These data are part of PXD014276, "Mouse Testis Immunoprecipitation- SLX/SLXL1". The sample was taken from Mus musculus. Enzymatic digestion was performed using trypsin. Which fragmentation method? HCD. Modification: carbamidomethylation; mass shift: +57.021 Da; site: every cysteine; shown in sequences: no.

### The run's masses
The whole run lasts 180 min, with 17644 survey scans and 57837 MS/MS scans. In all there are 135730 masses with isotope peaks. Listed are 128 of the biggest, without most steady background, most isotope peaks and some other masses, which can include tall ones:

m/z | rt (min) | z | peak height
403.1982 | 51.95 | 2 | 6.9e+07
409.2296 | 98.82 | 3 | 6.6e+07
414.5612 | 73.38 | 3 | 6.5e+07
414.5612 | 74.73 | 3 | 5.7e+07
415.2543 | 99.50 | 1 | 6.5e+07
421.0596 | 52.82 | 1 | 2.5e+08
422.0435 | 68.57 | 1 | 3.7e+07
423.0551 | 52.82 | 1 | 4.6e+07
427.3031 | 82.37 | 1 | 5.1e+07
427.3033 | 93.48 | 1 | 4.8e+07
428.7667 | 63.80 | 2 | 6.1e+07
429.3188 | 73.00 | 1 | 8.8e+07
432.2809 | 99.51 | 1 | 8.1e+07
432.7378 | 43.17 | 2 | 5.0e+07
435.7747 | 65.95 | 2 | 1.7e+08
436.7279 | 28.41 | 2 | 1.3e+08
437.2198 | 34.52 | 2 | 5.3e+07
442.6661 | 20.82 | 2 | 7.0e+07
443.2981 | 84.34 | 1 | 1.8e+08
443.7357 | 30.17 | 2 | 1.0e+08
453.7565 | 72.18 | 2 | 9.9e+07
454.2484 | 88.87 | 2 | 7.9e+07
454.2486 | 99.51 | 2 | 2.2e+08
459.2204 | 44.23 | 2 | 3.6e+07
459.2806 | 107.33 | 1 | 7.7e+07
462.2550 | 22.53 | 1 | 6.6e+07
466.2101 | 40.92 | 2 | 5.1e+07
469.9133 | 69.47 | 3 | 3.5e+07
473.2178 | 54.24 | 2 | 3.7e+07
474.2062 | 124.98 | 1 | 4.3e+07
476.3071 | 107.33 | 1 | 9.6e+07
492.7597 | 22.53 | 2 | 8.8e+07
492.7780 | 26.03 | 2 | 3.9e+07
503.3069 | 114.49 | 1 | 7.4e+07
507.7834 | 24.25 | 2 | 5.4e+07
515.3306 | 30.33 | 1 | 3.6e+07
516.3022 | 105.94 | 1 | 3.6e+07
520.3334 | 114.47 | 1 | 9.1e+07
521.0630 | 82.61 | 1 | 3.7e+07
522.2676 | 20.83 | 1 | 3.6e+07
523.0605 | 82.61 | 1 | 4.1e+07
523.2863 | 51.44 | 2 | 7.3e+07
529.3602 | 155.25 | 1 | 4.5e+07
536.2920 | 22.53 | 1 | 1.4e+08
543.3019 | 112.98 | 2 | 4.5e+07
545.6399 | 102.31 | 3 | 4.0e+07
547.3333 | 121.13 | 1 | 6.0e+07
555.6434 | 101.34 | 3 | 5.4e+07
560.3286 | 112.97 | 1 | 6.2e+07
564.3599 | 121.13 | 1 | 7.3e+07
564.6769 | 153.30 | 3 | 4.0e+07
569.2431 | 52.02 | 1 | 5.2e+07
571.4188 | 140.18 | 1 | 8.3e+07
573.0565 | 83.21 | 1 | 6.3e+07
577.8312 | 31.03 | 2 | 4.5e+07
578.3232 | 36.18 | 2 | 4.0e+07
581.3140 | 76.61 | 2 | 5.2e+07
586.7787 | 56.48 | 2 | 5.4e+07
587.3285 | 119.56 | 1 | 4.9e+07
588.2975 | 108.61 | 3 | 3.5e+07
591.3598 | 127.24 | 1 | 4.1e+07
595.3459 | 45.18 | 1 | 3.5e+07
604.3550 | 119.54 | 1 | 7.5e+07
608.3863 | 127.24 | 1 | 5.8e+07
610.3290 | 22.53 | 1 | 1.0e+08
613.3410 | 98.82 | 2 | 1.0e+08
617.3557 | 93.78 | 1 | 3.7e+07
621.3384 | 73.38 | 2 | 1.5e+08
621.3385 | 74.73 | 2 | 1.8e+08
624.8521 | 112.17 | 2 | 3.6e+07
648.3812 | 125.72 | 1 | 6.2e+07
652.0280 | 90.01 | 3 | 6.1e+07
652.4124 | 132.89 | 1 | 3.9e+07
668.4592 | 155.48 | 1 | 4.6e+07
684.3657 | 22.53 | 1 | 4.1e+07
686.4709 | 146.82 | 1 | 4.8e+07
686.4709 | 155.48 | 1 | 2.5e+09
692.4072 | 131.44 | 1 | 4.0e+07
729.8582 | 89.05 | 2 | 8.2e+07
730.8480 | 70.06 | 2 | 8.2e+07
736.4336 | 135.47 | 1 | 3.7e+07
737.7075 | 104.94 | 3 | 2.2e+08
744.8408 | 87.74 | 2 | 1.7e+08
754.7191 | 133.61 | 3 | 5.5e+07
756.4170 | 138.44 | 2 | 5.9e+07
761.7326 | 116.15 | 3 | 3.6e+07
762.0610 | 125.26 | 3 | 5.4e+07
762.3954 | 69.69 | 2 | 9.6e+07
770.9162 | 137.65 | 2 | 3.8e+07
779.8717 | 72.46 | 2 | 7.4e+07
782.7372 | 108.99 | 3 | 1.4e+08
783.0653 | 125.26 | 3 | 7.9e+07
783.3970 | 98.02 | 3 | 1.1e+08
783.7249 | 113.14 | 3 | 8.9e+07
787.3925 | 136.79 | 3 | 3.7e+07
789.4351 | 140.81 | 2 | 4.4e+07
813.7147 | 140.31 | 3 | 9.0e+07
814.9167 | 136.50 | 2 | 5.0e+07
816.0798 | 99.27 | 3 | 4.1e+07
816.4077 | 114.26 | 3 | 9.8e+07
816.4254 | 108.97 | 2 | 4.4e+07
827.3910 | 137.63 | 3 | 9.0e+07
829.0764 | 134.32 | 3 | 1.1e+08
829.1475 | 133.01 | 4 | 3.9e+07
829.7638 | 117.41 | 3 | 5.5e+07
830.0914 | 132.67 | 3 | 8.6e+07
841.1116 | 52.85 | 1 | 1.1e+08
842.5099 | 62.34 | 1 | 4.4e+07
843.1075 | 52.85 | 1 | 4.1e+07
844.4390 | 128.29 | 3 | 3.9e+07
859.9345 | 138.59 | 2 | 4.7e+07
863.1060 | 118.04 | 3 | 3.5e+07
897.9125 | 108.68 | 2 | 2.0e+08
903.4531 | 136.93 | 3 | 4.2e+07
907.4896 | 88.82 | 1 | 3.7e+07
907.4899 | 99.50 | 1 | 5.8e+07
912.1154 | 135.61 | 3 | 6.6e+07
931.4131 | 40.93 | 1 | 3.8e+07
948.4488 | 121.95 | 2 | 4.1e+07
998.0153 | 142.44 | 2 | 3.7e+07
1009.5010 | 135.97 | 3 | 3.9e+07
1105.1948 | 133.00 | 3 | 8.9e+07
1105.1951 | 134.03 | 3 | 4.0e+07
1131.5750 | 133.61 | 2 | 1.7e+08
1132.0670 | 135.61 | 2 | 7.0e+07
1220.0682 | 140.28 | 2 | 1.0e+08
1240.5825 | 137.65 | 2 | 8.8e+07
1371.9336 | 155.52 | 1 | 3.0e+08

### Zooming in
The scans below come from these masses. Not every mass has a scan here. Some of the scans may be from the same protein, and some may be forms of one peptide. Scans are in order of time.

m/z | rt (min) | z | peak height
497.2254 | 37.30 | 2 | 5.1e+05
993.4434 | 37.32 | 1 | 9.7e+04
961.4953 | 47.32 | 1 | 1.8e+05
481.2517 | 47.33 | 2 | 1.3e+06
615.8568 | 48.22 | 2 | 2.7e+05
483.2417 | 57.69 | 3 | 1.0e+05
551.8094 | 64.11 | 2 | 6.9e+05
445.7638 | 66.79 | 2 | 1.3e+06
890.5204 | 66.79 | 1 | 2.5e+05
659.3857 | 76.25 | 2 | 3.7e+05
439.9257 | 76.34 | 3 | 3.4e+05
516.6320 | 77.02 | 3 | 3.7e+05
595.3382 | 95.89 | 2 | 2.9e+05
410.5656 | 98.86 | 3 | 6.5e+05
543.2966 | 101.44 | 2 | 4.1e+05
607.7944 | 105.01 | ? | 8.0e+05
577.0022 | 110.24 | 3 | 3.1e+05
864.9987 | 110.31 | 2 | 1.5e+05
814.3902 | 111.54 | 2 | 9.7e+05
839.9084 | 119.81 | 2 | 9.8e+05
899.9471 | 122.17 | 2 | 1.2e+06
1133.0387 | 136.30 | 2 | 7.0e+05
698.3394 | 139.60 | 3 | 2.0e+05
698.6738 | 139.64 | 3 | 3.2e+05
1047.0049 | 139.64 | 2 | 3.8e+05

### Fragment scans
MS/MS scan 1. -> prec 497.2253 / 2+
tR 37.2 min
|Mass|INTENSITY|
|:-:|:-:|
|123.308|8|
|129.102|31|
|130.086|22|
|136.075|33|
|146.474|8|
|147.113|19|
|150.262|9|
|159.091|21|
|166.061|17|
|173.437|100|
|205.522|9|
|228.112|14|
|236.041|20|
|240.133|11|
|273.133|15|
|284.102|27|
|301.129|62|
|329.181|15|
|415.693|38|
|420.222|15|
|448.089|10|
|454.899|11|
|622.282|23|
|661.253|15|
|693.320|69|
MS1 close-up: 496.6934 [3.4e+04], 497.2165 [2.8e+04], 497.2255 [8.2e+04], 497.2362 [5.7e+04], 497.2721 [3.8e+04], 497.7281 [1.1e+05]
Match: YHASDSWK
Estimated confidence: very high
Protein: Spermatogenesis-associated protein 1 (Spata1, Q9D5R4)
Interpreted peaks: 129.102 (y1-18) | 130.086 (y1-17) | 136.075 (imm(Y)) | 147.113 (y1) | 159.091 (imm(W)) | 273.133 (a2) | 301.129 (b2) | 415.693 (y7^2) | 420.222 (y3) | 622.282 (y5) | 661.253 (b6) | 693.320 (y6)

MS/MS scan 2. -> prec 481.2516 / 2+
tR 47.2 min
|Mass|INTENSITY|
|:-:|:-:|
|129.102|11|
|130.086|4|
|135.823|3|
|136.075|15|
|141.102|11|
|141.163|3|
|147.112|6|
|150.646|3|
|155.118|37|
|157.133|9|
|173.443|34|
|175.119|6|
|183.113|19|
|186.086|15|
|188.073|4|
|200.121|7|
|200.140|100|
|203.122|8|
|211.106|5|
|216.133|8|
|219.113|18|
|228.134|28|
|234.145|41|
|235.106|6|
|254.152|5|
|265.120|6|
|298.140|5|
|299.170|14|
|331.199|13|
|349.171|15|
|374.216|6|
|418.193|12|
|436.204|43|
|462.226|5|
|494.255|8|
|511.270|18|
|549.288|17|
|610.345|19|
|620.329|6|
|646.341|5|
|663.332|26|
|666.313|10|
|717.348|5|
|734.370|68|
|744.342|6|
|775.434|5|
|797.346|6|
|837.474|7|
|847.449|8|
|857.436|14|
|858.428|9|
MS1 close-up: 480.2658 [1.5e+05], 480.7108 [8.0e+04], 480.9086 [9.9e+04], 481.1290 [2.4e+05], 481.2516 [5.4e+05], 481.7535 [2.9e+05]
Match: NLANISDSK
Estimated confidence: very high
Protein: Spermatogenesis-associated protein 1 (Spata1, Q9D5R4)
Interpreted peaks: 129.102 (y1-18) | 130.086 (y1-17) | 147.112 (y1) | 186.086 (internal-AN) | 200.140 (a2) | 211.106 (b2-17) | 216.133 (y2-18) | 228.134 (b2) | 234.145 (y2) | 299.170 (b3) | 349.171 (y3) | 418.193 (y4-18) | 436.204 (y4) | 549.288 (y5) | 663.332 (y6) | 717.348 (y7-17) | 734.370 (y7) | 847.449 (y8)

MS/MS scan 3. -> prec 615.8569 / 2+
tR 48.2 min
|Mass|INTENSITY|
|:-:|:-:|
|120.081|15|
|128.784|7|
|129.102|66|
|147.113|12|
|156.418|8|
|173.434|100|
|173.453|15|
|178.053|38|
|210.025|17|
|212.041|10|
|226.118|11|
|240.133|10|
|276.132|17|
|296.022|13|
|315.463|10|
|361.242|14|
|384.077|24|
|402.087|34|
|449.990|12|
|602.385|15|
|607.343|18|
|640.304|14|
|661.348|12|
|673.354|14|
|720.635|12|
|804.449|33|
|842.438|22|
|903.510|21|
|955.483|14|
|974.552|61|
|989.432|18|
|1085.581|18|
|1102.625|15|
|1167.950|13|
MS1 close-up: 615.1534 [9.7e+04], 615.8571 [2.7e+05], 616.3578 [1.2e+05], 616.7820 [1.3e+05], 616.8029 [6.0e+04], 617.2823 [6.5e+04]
Match: KQAVSDLQTLK
Estimated confidence: very high
Protein: Spermatogenesis-associated protein 1 (Spata1, Q9D5R4)
Interpreted peaks: 129.102 (y1-18) | 147.113 (y1) | 240.133 (b2-17) | 361.242 (y3) | 602.385 (y5) | 607.343 (parent-17^2) | 804.449 (y7) | 903.510 (y8) | 974.552 (y9) | 1085.581 (y10-17) | 1102.625 (y10)

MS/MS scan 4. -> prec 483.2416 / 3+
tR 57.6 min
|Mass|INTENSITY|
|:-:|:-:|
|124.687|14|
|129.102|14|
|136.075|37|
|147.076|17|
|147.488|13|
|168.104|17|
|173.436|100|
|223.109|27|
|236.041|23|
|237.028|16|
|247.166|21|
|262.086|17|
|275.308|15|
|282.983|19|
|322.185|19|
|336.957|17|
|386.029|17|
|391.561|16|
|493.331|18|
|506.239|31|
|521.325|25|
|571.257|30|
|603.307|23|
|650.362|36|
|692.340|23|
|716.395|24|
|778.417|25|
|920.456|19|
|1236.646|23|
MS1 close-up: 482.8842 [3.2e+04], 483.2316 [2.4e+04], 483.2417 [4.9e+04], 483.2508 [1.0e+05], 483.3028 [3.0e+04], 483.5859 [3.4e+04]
Match: no peptide assigned

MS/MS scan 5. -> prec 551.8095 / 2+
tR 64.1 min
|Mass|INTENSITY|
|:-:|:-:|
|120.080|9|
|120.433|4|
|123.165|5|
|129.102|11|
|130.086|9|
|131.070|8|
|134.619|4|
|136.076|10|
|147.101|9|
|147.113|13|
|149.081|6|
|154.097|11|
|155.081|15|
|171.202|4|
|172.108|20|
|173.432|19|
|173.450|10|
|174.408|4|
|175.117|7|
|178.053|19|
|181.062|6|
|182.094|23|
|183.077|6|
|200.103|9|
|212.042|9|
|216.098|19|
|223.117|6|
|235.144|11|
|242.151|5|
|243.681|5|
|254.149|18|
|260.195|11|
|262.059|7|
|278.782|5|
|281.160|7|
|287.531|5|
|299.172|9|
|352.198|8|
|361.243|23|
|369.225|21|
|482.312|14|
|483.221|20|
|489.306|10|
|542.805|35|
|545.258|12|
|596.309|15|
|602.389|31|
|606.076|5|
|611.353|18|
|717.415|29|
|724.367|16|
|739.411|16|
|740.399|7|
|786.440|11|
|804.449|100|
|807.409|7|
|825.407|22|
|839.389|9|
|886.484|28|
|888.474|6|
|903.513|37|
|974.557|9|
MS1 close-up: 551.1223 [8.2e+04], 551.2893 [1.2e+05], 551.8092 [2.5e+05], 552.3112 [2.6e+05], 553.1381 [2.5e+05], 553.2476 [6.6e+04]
Compared with scan 3, this peptide measures about 128.09 Da lighter. The peaks in common include that scan's y1, y3, y5, y7, y8 and y9.
Match: QAVSDLQTLK
Estimated confidence: very high
Protein: Spermatogenesis-associated protein 1 (Spata1, Q9D5R4)
Interpreted peaks: 129.102 (y1-18) | 130.086 (y1-17) | 147.113 (y1) | 172.108 (a2) | 182.094 (b2-18) | 183.077 (b2-17) | 200.103 (b2) | 242.151 (internal-LQ) | 260.195 (y2) | 281.160 (b3-18) | 299.172 (b3) | 361.243 (y3) | 483.221 (b5-18) | 489.306 (y4) | 542.805 (parent-18^2) | 596.309 (b6-18) | 602.389 (y5) | 717.415 (y6) | 724.367 (b7-18) | 786.440 (y7-18) | 804.449 (y7) | 825.407 (b8-18) | 886.484 (y8-17) | 903.513 (y8) | 974.557 (y9)

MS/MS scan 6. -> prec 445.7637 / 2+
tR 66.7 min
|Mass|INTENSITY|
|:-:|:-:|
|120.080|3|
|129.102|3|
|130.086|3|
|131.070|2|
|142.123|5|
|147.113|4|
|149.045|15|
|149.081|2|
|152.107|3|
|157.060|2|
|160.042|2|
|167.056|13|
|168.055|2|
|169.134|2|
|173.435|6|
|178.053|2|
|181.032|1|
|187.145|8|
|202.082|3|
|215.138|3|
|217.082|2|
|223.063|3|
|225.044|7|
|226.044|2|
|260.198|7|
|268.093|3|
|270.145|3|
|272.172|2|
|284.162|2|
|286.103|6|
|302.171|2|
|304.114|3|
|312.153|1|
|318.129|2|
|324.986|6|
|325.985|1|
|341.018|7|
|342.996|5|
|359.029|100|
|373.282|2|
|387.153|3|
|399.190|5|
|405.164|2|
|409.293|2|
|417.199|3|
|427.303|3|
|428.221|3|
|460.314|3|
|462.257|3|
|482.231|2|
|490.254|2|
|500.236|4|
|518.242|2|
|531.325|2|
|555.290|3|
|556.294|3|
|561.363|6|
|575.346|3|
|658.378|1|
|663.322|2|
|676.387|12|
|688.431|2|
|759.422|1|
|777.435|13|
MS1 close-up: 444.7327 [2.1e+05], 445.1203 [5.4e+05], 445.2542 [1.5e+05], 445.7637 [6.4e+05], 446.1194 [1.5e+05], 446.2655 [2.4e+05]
Match: LTDTSLLK
Estimated confidence: very high
Protein: Spermatogenesis-associated protein 1 (Spata1, Q9D5R4)
Interpreted peaks: 129.102 (y1-18) | 130.086 (y1-17) | 147.113 (y1) | 187.145 (a2) | 215.138 (b2) | 260.198 (y2) | 286.103 (internal-DTS-18) | 302.171 (a3) | 304.114 (internal-DTS) | 312.153 (b3-18) | 318.129 (internal-TDT) | 373.282 (y3) | 405.164 (internal-TDTS) | 417.199 (internal-DTSL) | 460.314 (y4) | 490.254 (a5) | 500.236 (b5-18) | 518.242 (b5) | 561.363 (y5) | 658.378 (y6-18) | 676.387 (y6) | 759.422 (y7-18) | 777.435 (y7)

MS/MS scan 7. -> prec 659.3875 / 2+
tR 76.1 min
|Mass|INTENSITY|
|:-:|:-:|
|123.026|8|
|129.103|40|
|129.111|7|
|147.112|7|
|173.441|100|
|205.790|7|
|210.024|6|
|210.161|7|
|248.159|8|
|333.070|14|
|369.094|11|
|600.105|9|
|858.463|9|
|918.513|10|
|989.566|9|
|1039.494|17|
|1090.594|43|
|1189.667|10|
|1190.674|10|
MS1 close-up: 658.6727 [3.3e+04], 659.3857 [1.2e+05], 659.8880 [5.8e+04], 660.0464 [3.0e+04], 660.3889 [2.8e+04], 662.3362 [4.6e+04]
Match: KVTASLEEVLTK
Estimated confidence: very high
Protein: Spermatogenesis-associated protein 1 (Spata1, Q9D5R4)
Interpreted peaks: 129.103 (y1-18) | 147.112 (y1) | 210.161 (b2-18) | 248.159 (y2) | 858.463 (b8) | 918.513 (y8) | 989.566 (y9) | 1090.594 (y10) | 1189.667 (y11) | 1190.674 (y11 M+1)

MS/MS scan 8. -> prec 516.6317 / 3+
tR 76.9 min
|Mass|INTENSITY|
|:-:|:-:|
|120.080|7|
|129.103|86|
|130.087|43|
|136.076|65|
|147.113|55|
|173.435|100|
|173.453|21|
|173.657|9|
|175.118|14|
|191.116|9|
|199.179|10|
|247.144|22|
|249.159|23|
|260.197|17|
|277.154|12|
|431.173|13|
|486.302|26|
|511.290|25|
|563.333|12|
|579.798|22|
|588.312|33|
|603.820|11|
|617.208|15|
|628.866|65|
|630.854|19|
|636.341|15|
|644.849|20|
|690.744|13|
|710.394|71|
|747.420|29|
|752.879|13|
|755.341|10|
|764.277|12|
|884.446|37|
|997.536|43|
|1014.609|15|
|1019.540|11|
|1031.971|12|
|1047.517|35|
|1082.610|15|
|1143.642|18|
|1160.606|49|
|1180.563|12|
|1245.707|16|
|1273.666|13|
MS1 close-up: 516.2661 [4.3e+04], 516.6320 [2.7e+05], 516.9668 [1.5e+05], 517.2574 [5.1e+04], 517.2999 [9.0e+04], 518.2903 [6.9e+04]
Match: KYLENIREELIK
Estimated confidence: very high
Protein: Spermatogenesis-associated protein 1 (Spata1, Q9D5R4)
Interpreted peaks: 129.103 (y1-18) | 130.087 (y1-17) | 136.076 (imm(Y)) | 147.113 (y1) | 260.197 (y2) | 579.798 (b9-17^2) | 588.312 (b9^2) | 628.866 (y10^2) | 636.341 (b10-17^2) | 644.849 (b10^2) | 710.394 (y11^2) | 1014.609 (y8) | 1143.642 (y9)

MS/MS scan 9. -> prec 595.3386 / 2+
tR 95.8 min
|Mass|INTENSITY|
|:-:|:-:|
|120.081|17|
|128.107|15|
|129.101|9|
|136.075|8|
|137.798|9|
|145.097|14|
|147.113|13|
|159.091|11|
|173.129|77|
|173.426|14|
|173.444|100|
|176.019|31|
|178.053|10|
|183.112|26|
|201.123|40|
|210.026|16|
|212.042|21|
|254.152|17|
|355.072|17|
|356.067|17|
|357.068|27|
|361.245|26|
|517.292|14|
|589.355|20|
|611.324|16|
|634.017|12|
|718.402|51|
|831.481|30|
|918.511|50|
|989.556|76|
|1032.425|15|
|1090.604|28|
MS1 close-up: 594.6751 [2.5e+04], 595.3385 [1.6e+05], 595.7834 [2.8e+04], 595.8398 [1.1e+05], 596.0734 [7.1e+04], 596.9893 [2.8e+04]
Relative to scan 7, the neutral mass is about 128.10 Da lighter. Recurring here: scan 7's y1, y8, y9 and y10.
Match: VTASLEEVLTK
Estimated confidence: very high
Protein: Spermatogenesis-associated protein 1 (Spata1, Q9D5R4)
Interpreted peaks: 129.101 (y1-18) | 147.113 (y1) | 173.129 (a2) | 183.112 (b2-18) | 201.123 (b2) | 254.152 (b3-18) | 361.245 (y3) | 589.355 (y5) | 718.402 (y6) | 831.481 (y7) | 918.511 (y8) | 989.556 (y9) | 1090.604 (y10)

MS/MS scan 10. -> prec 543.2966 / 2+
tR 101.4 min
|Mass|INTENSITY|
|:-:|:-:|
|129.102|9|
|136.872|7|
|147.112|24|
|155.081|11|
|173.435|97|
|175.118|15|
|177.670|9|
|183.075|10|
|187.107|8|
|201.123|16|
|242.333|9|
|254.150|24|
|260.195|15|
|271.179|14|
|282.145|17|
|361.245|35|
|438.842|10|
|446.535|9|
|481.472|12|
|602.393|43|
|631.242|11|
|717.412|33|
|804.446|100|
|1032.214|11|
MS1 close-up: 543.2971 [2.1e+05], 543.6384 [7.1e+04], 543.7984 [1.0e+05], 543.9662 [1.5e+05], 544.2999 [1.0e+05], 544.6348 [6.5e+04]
Compared with scan 5, this peptide measures about 17.03 Da lighter. Recurring here: scan 5's y1, y2, y3, y5, y6 and y7. Shifted by that mass: scan 5's b2 to 183.075, b3 to 282.145.
Match: [Gln->pyro-Glu]-QAVSDLQTLK
Estimated confidence: very high
Protein: Spermatogenesis-associated protein 1 (Spata1, Q9D5R4)
Interpreted peaks: 129.102 (y1-18) | 147.112 (y1) | 155.081 (a2) | 183.075 (b2) | 187.107 (internal-VS) | 254.150 (a3) | 260.195 (y2) | 282.145 (b3) | 361.245 (y3) | 602.393 (y5) | 717.412 (y6) | 804.446 (y7)

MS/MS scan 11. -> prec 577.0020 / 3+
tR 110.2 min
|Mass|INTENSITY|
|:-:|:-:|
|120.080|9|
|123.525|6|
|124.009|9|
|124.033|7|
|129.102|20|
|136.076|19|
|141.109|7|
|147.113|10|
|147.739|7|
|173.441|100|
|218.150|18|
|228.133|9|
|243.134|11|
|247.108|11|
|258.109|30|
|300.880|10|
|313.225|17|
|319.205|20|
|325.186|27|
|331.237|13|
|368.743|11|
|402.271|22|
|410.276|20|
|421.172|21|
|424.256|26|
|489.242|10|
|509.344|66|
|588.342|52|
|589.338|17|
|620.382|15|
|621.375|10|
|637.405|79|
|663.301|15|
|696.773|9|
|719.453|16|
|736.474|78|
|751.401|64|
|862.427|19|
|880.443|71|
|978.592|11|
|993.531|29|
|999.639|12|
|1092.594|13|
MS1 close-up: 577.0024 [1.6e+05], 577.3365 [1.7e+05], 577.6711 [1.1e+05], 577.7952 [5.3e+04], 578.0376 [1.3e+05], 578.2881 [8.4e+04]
Match: KLAPVQVLEYGEAIAK
Estimated confidence: very high
Protein: Sorbin and SH3 domain-containing protein 1 (Sorbs1, Q62417)
Interpreted peaks: 129.102 (y1-18) | 136.076 (imm(Y)) | 147.113 (y1) | 218.150 (y2) | 228.133 (internal-VQ) | 243.134 (internal-LE) | 258.109 (internal-GEA) | 313.225 (b3) | 319.205 (b6^2) | 325.186 (internal-PVQ) | 331.237 (y3) | 368.743 (b7^2) | 402.271 (y4) | 410.276 (b4) | 421.172 (internal-YGEA) | 424.256 (internal-PVQV) | 509.344 (b5) | 588.342 (y6) | 620.382 (b6-17) | 637.405 (b6) | 719.453 (b7-17) | 736.474 (b7) | 751.401 (y7) | 862.427 (y8-18) | 880.443 (y8) | 978.592 (b9) | 993.531 (y9) | 1092.594 (y10)

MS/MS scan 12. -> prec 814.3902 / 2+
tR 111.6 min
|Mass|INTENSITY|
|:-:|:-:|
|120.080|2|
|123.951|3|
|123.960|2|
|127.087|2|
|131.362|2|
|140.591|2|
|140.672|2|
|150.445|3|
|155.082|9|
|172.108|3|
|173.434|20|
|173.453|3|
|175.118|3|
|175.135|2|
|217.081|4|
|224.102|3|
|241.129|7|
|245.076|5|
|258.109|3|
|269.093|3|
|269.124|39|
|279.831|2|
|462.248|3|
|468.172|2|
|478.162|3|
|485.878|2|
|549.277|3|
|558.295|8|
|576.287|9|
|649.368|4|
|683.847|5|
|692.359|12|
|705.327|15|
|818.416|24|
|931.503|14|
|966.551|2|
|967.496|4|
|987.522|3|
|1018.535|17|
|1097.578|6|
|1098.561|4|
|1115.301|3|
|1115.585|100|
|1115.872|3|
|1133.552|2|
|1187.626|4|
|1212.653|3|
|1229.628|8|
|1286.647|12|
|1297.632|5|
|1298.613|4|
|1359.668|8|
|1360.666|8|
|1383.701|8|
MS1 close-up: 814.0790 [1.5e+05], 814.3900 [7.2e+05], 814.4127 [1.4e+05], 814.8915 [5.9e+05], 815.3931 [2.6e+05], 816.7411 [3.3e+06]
Match: DEPGNPSLLENTWR
Estimated confidence: very high
Protein: Spermatogenesis-associated protein 1 (Spata1, Q9D5R4)
Interpreted peaks: 127.087 (internal-PG-28) | 155.082 (internal-PG) | 175.118 (y1) | 217.081 (a2) | 245.076 (b2) | 269.124 (internal-PGN) | 462.248 (y3) | 558.295 (y9^2) | 576.287 (y4) | 683.847 (y12-17^2) | 692.359 (y12^2) | 705.327 (y5) | 818.416 (y6) | 931.503 (y7) | 1018.535 (y8) | 1097.578 (y9-18) | 1098.561 (y9-17) | 1115.585 (y9) | 1229.628 (y10) | 1286.647 (y11) | 1383.701 (y12)

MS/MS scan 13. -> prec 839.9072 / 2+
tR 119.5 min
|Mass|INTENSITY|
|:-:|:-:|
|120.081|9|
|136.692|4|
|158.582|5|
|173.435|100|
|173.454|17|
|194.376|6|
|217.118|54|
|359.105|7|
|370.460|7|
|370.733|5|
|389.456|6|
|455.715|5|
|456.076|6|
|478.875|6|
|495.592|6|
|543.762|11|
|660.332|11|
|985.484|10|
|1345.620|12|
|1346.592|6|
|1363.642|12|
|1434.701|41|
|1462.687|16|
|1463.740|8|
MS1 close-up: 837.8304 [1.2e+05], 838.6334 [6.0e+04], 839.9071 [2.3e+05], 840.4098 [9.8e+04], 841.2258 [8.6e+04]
Match: MGAPFRPPMFSGSVPT
Estimated confidence: high
Protein: Spermatogenesis-associated protein 1 (Spata1, Q9D5R4)
Interpreted peaks: 120.081 (imm(F)) | 217.118 (y2) | 660.332 (b6) | 985.484 (b9) | 1345.620 (b13-18) | 1346.592 (b13-17) | 1363.642 (b13) | 1434.701 (a14) | 1462.687 (b14)

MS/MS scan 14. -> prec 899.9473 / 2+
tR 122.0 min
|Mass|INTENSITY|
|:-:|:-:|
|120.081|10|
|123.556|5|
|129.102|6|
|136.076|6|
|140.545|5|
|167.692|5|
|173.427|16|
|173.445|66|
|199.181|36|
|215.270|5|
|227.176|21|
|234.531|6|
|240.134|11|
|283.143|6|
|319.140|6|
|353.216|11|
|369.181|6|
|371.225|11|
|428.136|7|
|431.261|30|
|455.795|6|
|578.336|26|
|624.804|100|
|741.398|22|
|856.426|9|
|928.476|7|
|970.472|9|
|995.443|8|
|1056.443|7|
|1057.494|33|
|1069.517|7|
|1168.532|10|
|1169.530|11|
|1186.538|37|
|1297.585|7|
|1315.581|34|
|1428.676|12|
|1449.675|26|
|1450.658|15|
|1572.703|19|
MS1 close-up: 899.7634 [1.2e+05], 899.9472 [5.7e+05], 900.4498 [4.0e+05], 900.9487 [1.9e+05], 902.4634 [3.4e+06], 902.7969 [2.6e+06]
Match: LLGSLEESNDYFGNLK
Estimated confidence: very high
Protein: Spermatogenesis-associated protein 1 (Spata1, Q9D5R4)
Interpreted peaks: 120.081 (imm(F)) | 129.102 (y1-18) | 136.076 (imm(Y)) | 199.181 (a2) | 227.176 (b2) | 319.140 (internal-FGN) | 353.216 (b4-18) | 371.225 (b4) | 431.261 (y4) | 578.336 (y5) | 741.398 (y6) | 856.426 (y7) | 970.472 (y8) | 1057.494 (y9) | 1168.532 (y10-18) | 1169.530 (y10-17) | 1186.538 (y10) | 1297.585 (y11-18) | 1315.581 (y11) | 1428.676 (y12) | 1572.703 (y14)

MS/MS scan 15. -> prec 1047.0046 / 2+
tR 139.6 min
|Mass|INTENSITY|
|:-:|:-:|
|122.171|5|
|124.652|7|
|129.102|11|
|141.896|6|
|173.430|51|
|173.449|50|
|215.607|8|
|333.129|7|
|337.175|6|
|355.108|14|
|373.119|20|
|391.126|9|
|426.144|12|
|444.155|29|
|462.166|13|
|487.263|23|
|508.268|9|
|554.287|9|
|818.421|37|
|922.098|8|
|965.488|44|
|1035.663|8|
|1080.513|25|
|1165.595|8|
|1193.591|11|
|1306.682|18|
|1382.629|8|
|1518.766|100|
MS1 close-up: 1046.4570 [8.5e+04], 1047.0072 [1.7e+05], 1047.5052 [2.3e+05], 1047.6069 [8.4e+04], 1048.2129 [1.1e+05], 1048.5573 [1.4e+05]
Match: ECTALPDLIDFPSFPSQR
Estimated confidence: very high
Protein: Spermatogenesis-associated protein 1 (Spata1, Q9D5R4)
Interpreted peaks: 373.119 (b3-18) | 391.126 (b3) | 444.155 (b4-18) | 462.166 (b4) | 487.263 (y4) | 554.287 (internal-PDLID) | 818.421 (y7) | 965.488 (y8) | 1080.513 (y9) | 1193.591 (y10) | 1306.682 (y11) | 1518.766 (y13)

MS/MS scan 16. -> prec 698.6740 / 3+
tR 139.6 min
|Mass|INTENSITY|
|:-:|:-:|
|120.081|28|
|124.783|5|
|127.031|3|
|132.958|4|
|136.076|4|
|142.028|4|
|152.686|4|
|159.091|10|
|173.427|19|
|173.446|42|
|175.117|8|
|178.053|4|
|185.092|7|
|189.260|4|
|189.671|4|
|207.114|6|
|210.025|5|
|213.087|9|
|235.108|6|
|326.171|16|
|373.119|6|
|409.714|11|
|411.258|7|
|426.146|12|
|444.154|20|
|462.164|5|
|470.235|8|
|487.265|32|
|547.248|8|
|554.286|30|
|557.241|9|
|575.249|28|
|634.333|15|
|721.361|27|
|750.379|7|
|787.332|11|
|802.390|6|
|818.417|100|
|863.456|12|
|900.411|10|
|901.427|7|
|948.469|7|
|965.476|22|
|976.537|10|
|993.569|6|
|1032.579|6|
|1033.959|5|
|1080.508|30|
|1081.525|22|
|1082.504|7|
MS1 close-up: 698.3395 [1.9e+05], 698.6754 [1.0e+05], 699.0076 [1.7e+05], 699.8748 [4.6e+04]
Match: ECTALPDLIDFPSFPSQR isolated at M+1
Estimated confidence: very high
Protein: Spermatogenesis-associated protein 1 (Spata1, Q9D5R4)
Interpreted peaks: 120.081 (imm(F)) | 175.117 (y1) | 185.092 (internal-PS) | 207.114 (internal-SF-28) | 213.087 (internal-PD) | 235.108 (internal-SF) | 326.171 (internal-LPD) | 373.119 (b3-18) | 409.714 (y7^2) | 444.154 (b4-18) | 462.164 (b4) | 470.235 (y4-17) | 487.265 (y4) | 557.241 (b5-18) | 575.249 (b5) | 634.333 (y5) | 721.361 (y6) | 787.332 (b7) | 818.417 (y7) | 900.411 (b8) | 948.469 (y8-17) | 965.476 (y8) | 1080.508 (y9)

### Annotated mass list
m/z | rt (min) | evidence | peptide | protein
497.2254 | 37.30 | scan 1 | YHASDSWK | Spata1
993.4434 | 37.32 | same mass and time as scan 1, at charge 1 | YHASDSWK | Spata1
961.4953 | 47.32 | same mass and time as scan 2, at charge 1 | NLANISDSK | Spata1
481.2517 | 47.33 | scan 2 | NLANISDSK | Spata1
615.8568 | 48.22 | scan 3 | KQAVSDLQTLK | Spata1
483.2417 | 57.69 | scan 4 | unlabelled | -
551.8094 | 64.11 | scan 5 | QAVSDLQTLK | Spata1
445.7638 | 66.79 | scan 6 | LTDTSLLK | Spata1
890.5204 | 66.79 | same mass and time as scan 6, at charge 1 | LTDTSLLK | Spata1
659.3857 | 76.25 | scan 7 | KVTASLEEVLTK | Spata1
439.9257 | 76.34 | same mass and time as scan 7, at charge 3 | KVTASLEEVLTK | Spata1
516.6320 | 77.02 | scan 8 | KYLENIREELIK | Spata1
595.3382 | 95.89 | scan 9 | VTASLEEVLTK | Spata1
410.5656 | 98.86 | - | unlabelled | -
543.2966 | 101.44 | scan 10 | [Gln->pyro-Glu]-QAVSDLQTLK | Spata1
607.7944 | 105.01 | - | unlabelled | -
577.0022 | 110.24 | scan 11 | KLAPVQVLEYGEAIAK | Sorbs1
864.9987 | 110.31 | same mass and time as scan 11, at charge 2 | KLAPVQVLEYGEAIAK | Sorbs1
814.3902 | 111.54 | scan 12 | DEPGNPSLLENTWR | Spata1
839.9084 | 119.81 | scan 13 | MGAPFRPPMFSGSVPT | Spata1
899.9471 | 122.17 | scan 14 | LLGSLEESNDYFGNLK | Spata1
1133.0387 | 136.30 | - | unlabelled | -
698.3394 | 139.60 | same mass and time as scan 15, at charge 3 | ECTALPDLIDFPSFPSQR | Spata1
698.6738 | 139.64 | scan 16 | ECTALPDLIDFPSFPSQR isolated at M+1 | Spata1
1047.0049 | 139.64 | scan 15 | ECTALPDLIDFPSFPSQR | Spata1

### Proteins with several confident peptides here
- Scans 1, 2, 3, 5, 6, 7, 8, 9, 10, 12, 13, 14, 15 and 16: 12 peptides of Spermatogenesis-associated protein 1 (Spata1, Q9D5R4). These scans cover residues 158-171, 194-209, 242-259, 264-271, 289-300, 314-321, 329-340, 367-375, 411-421 and 429-444 of its 444 residues.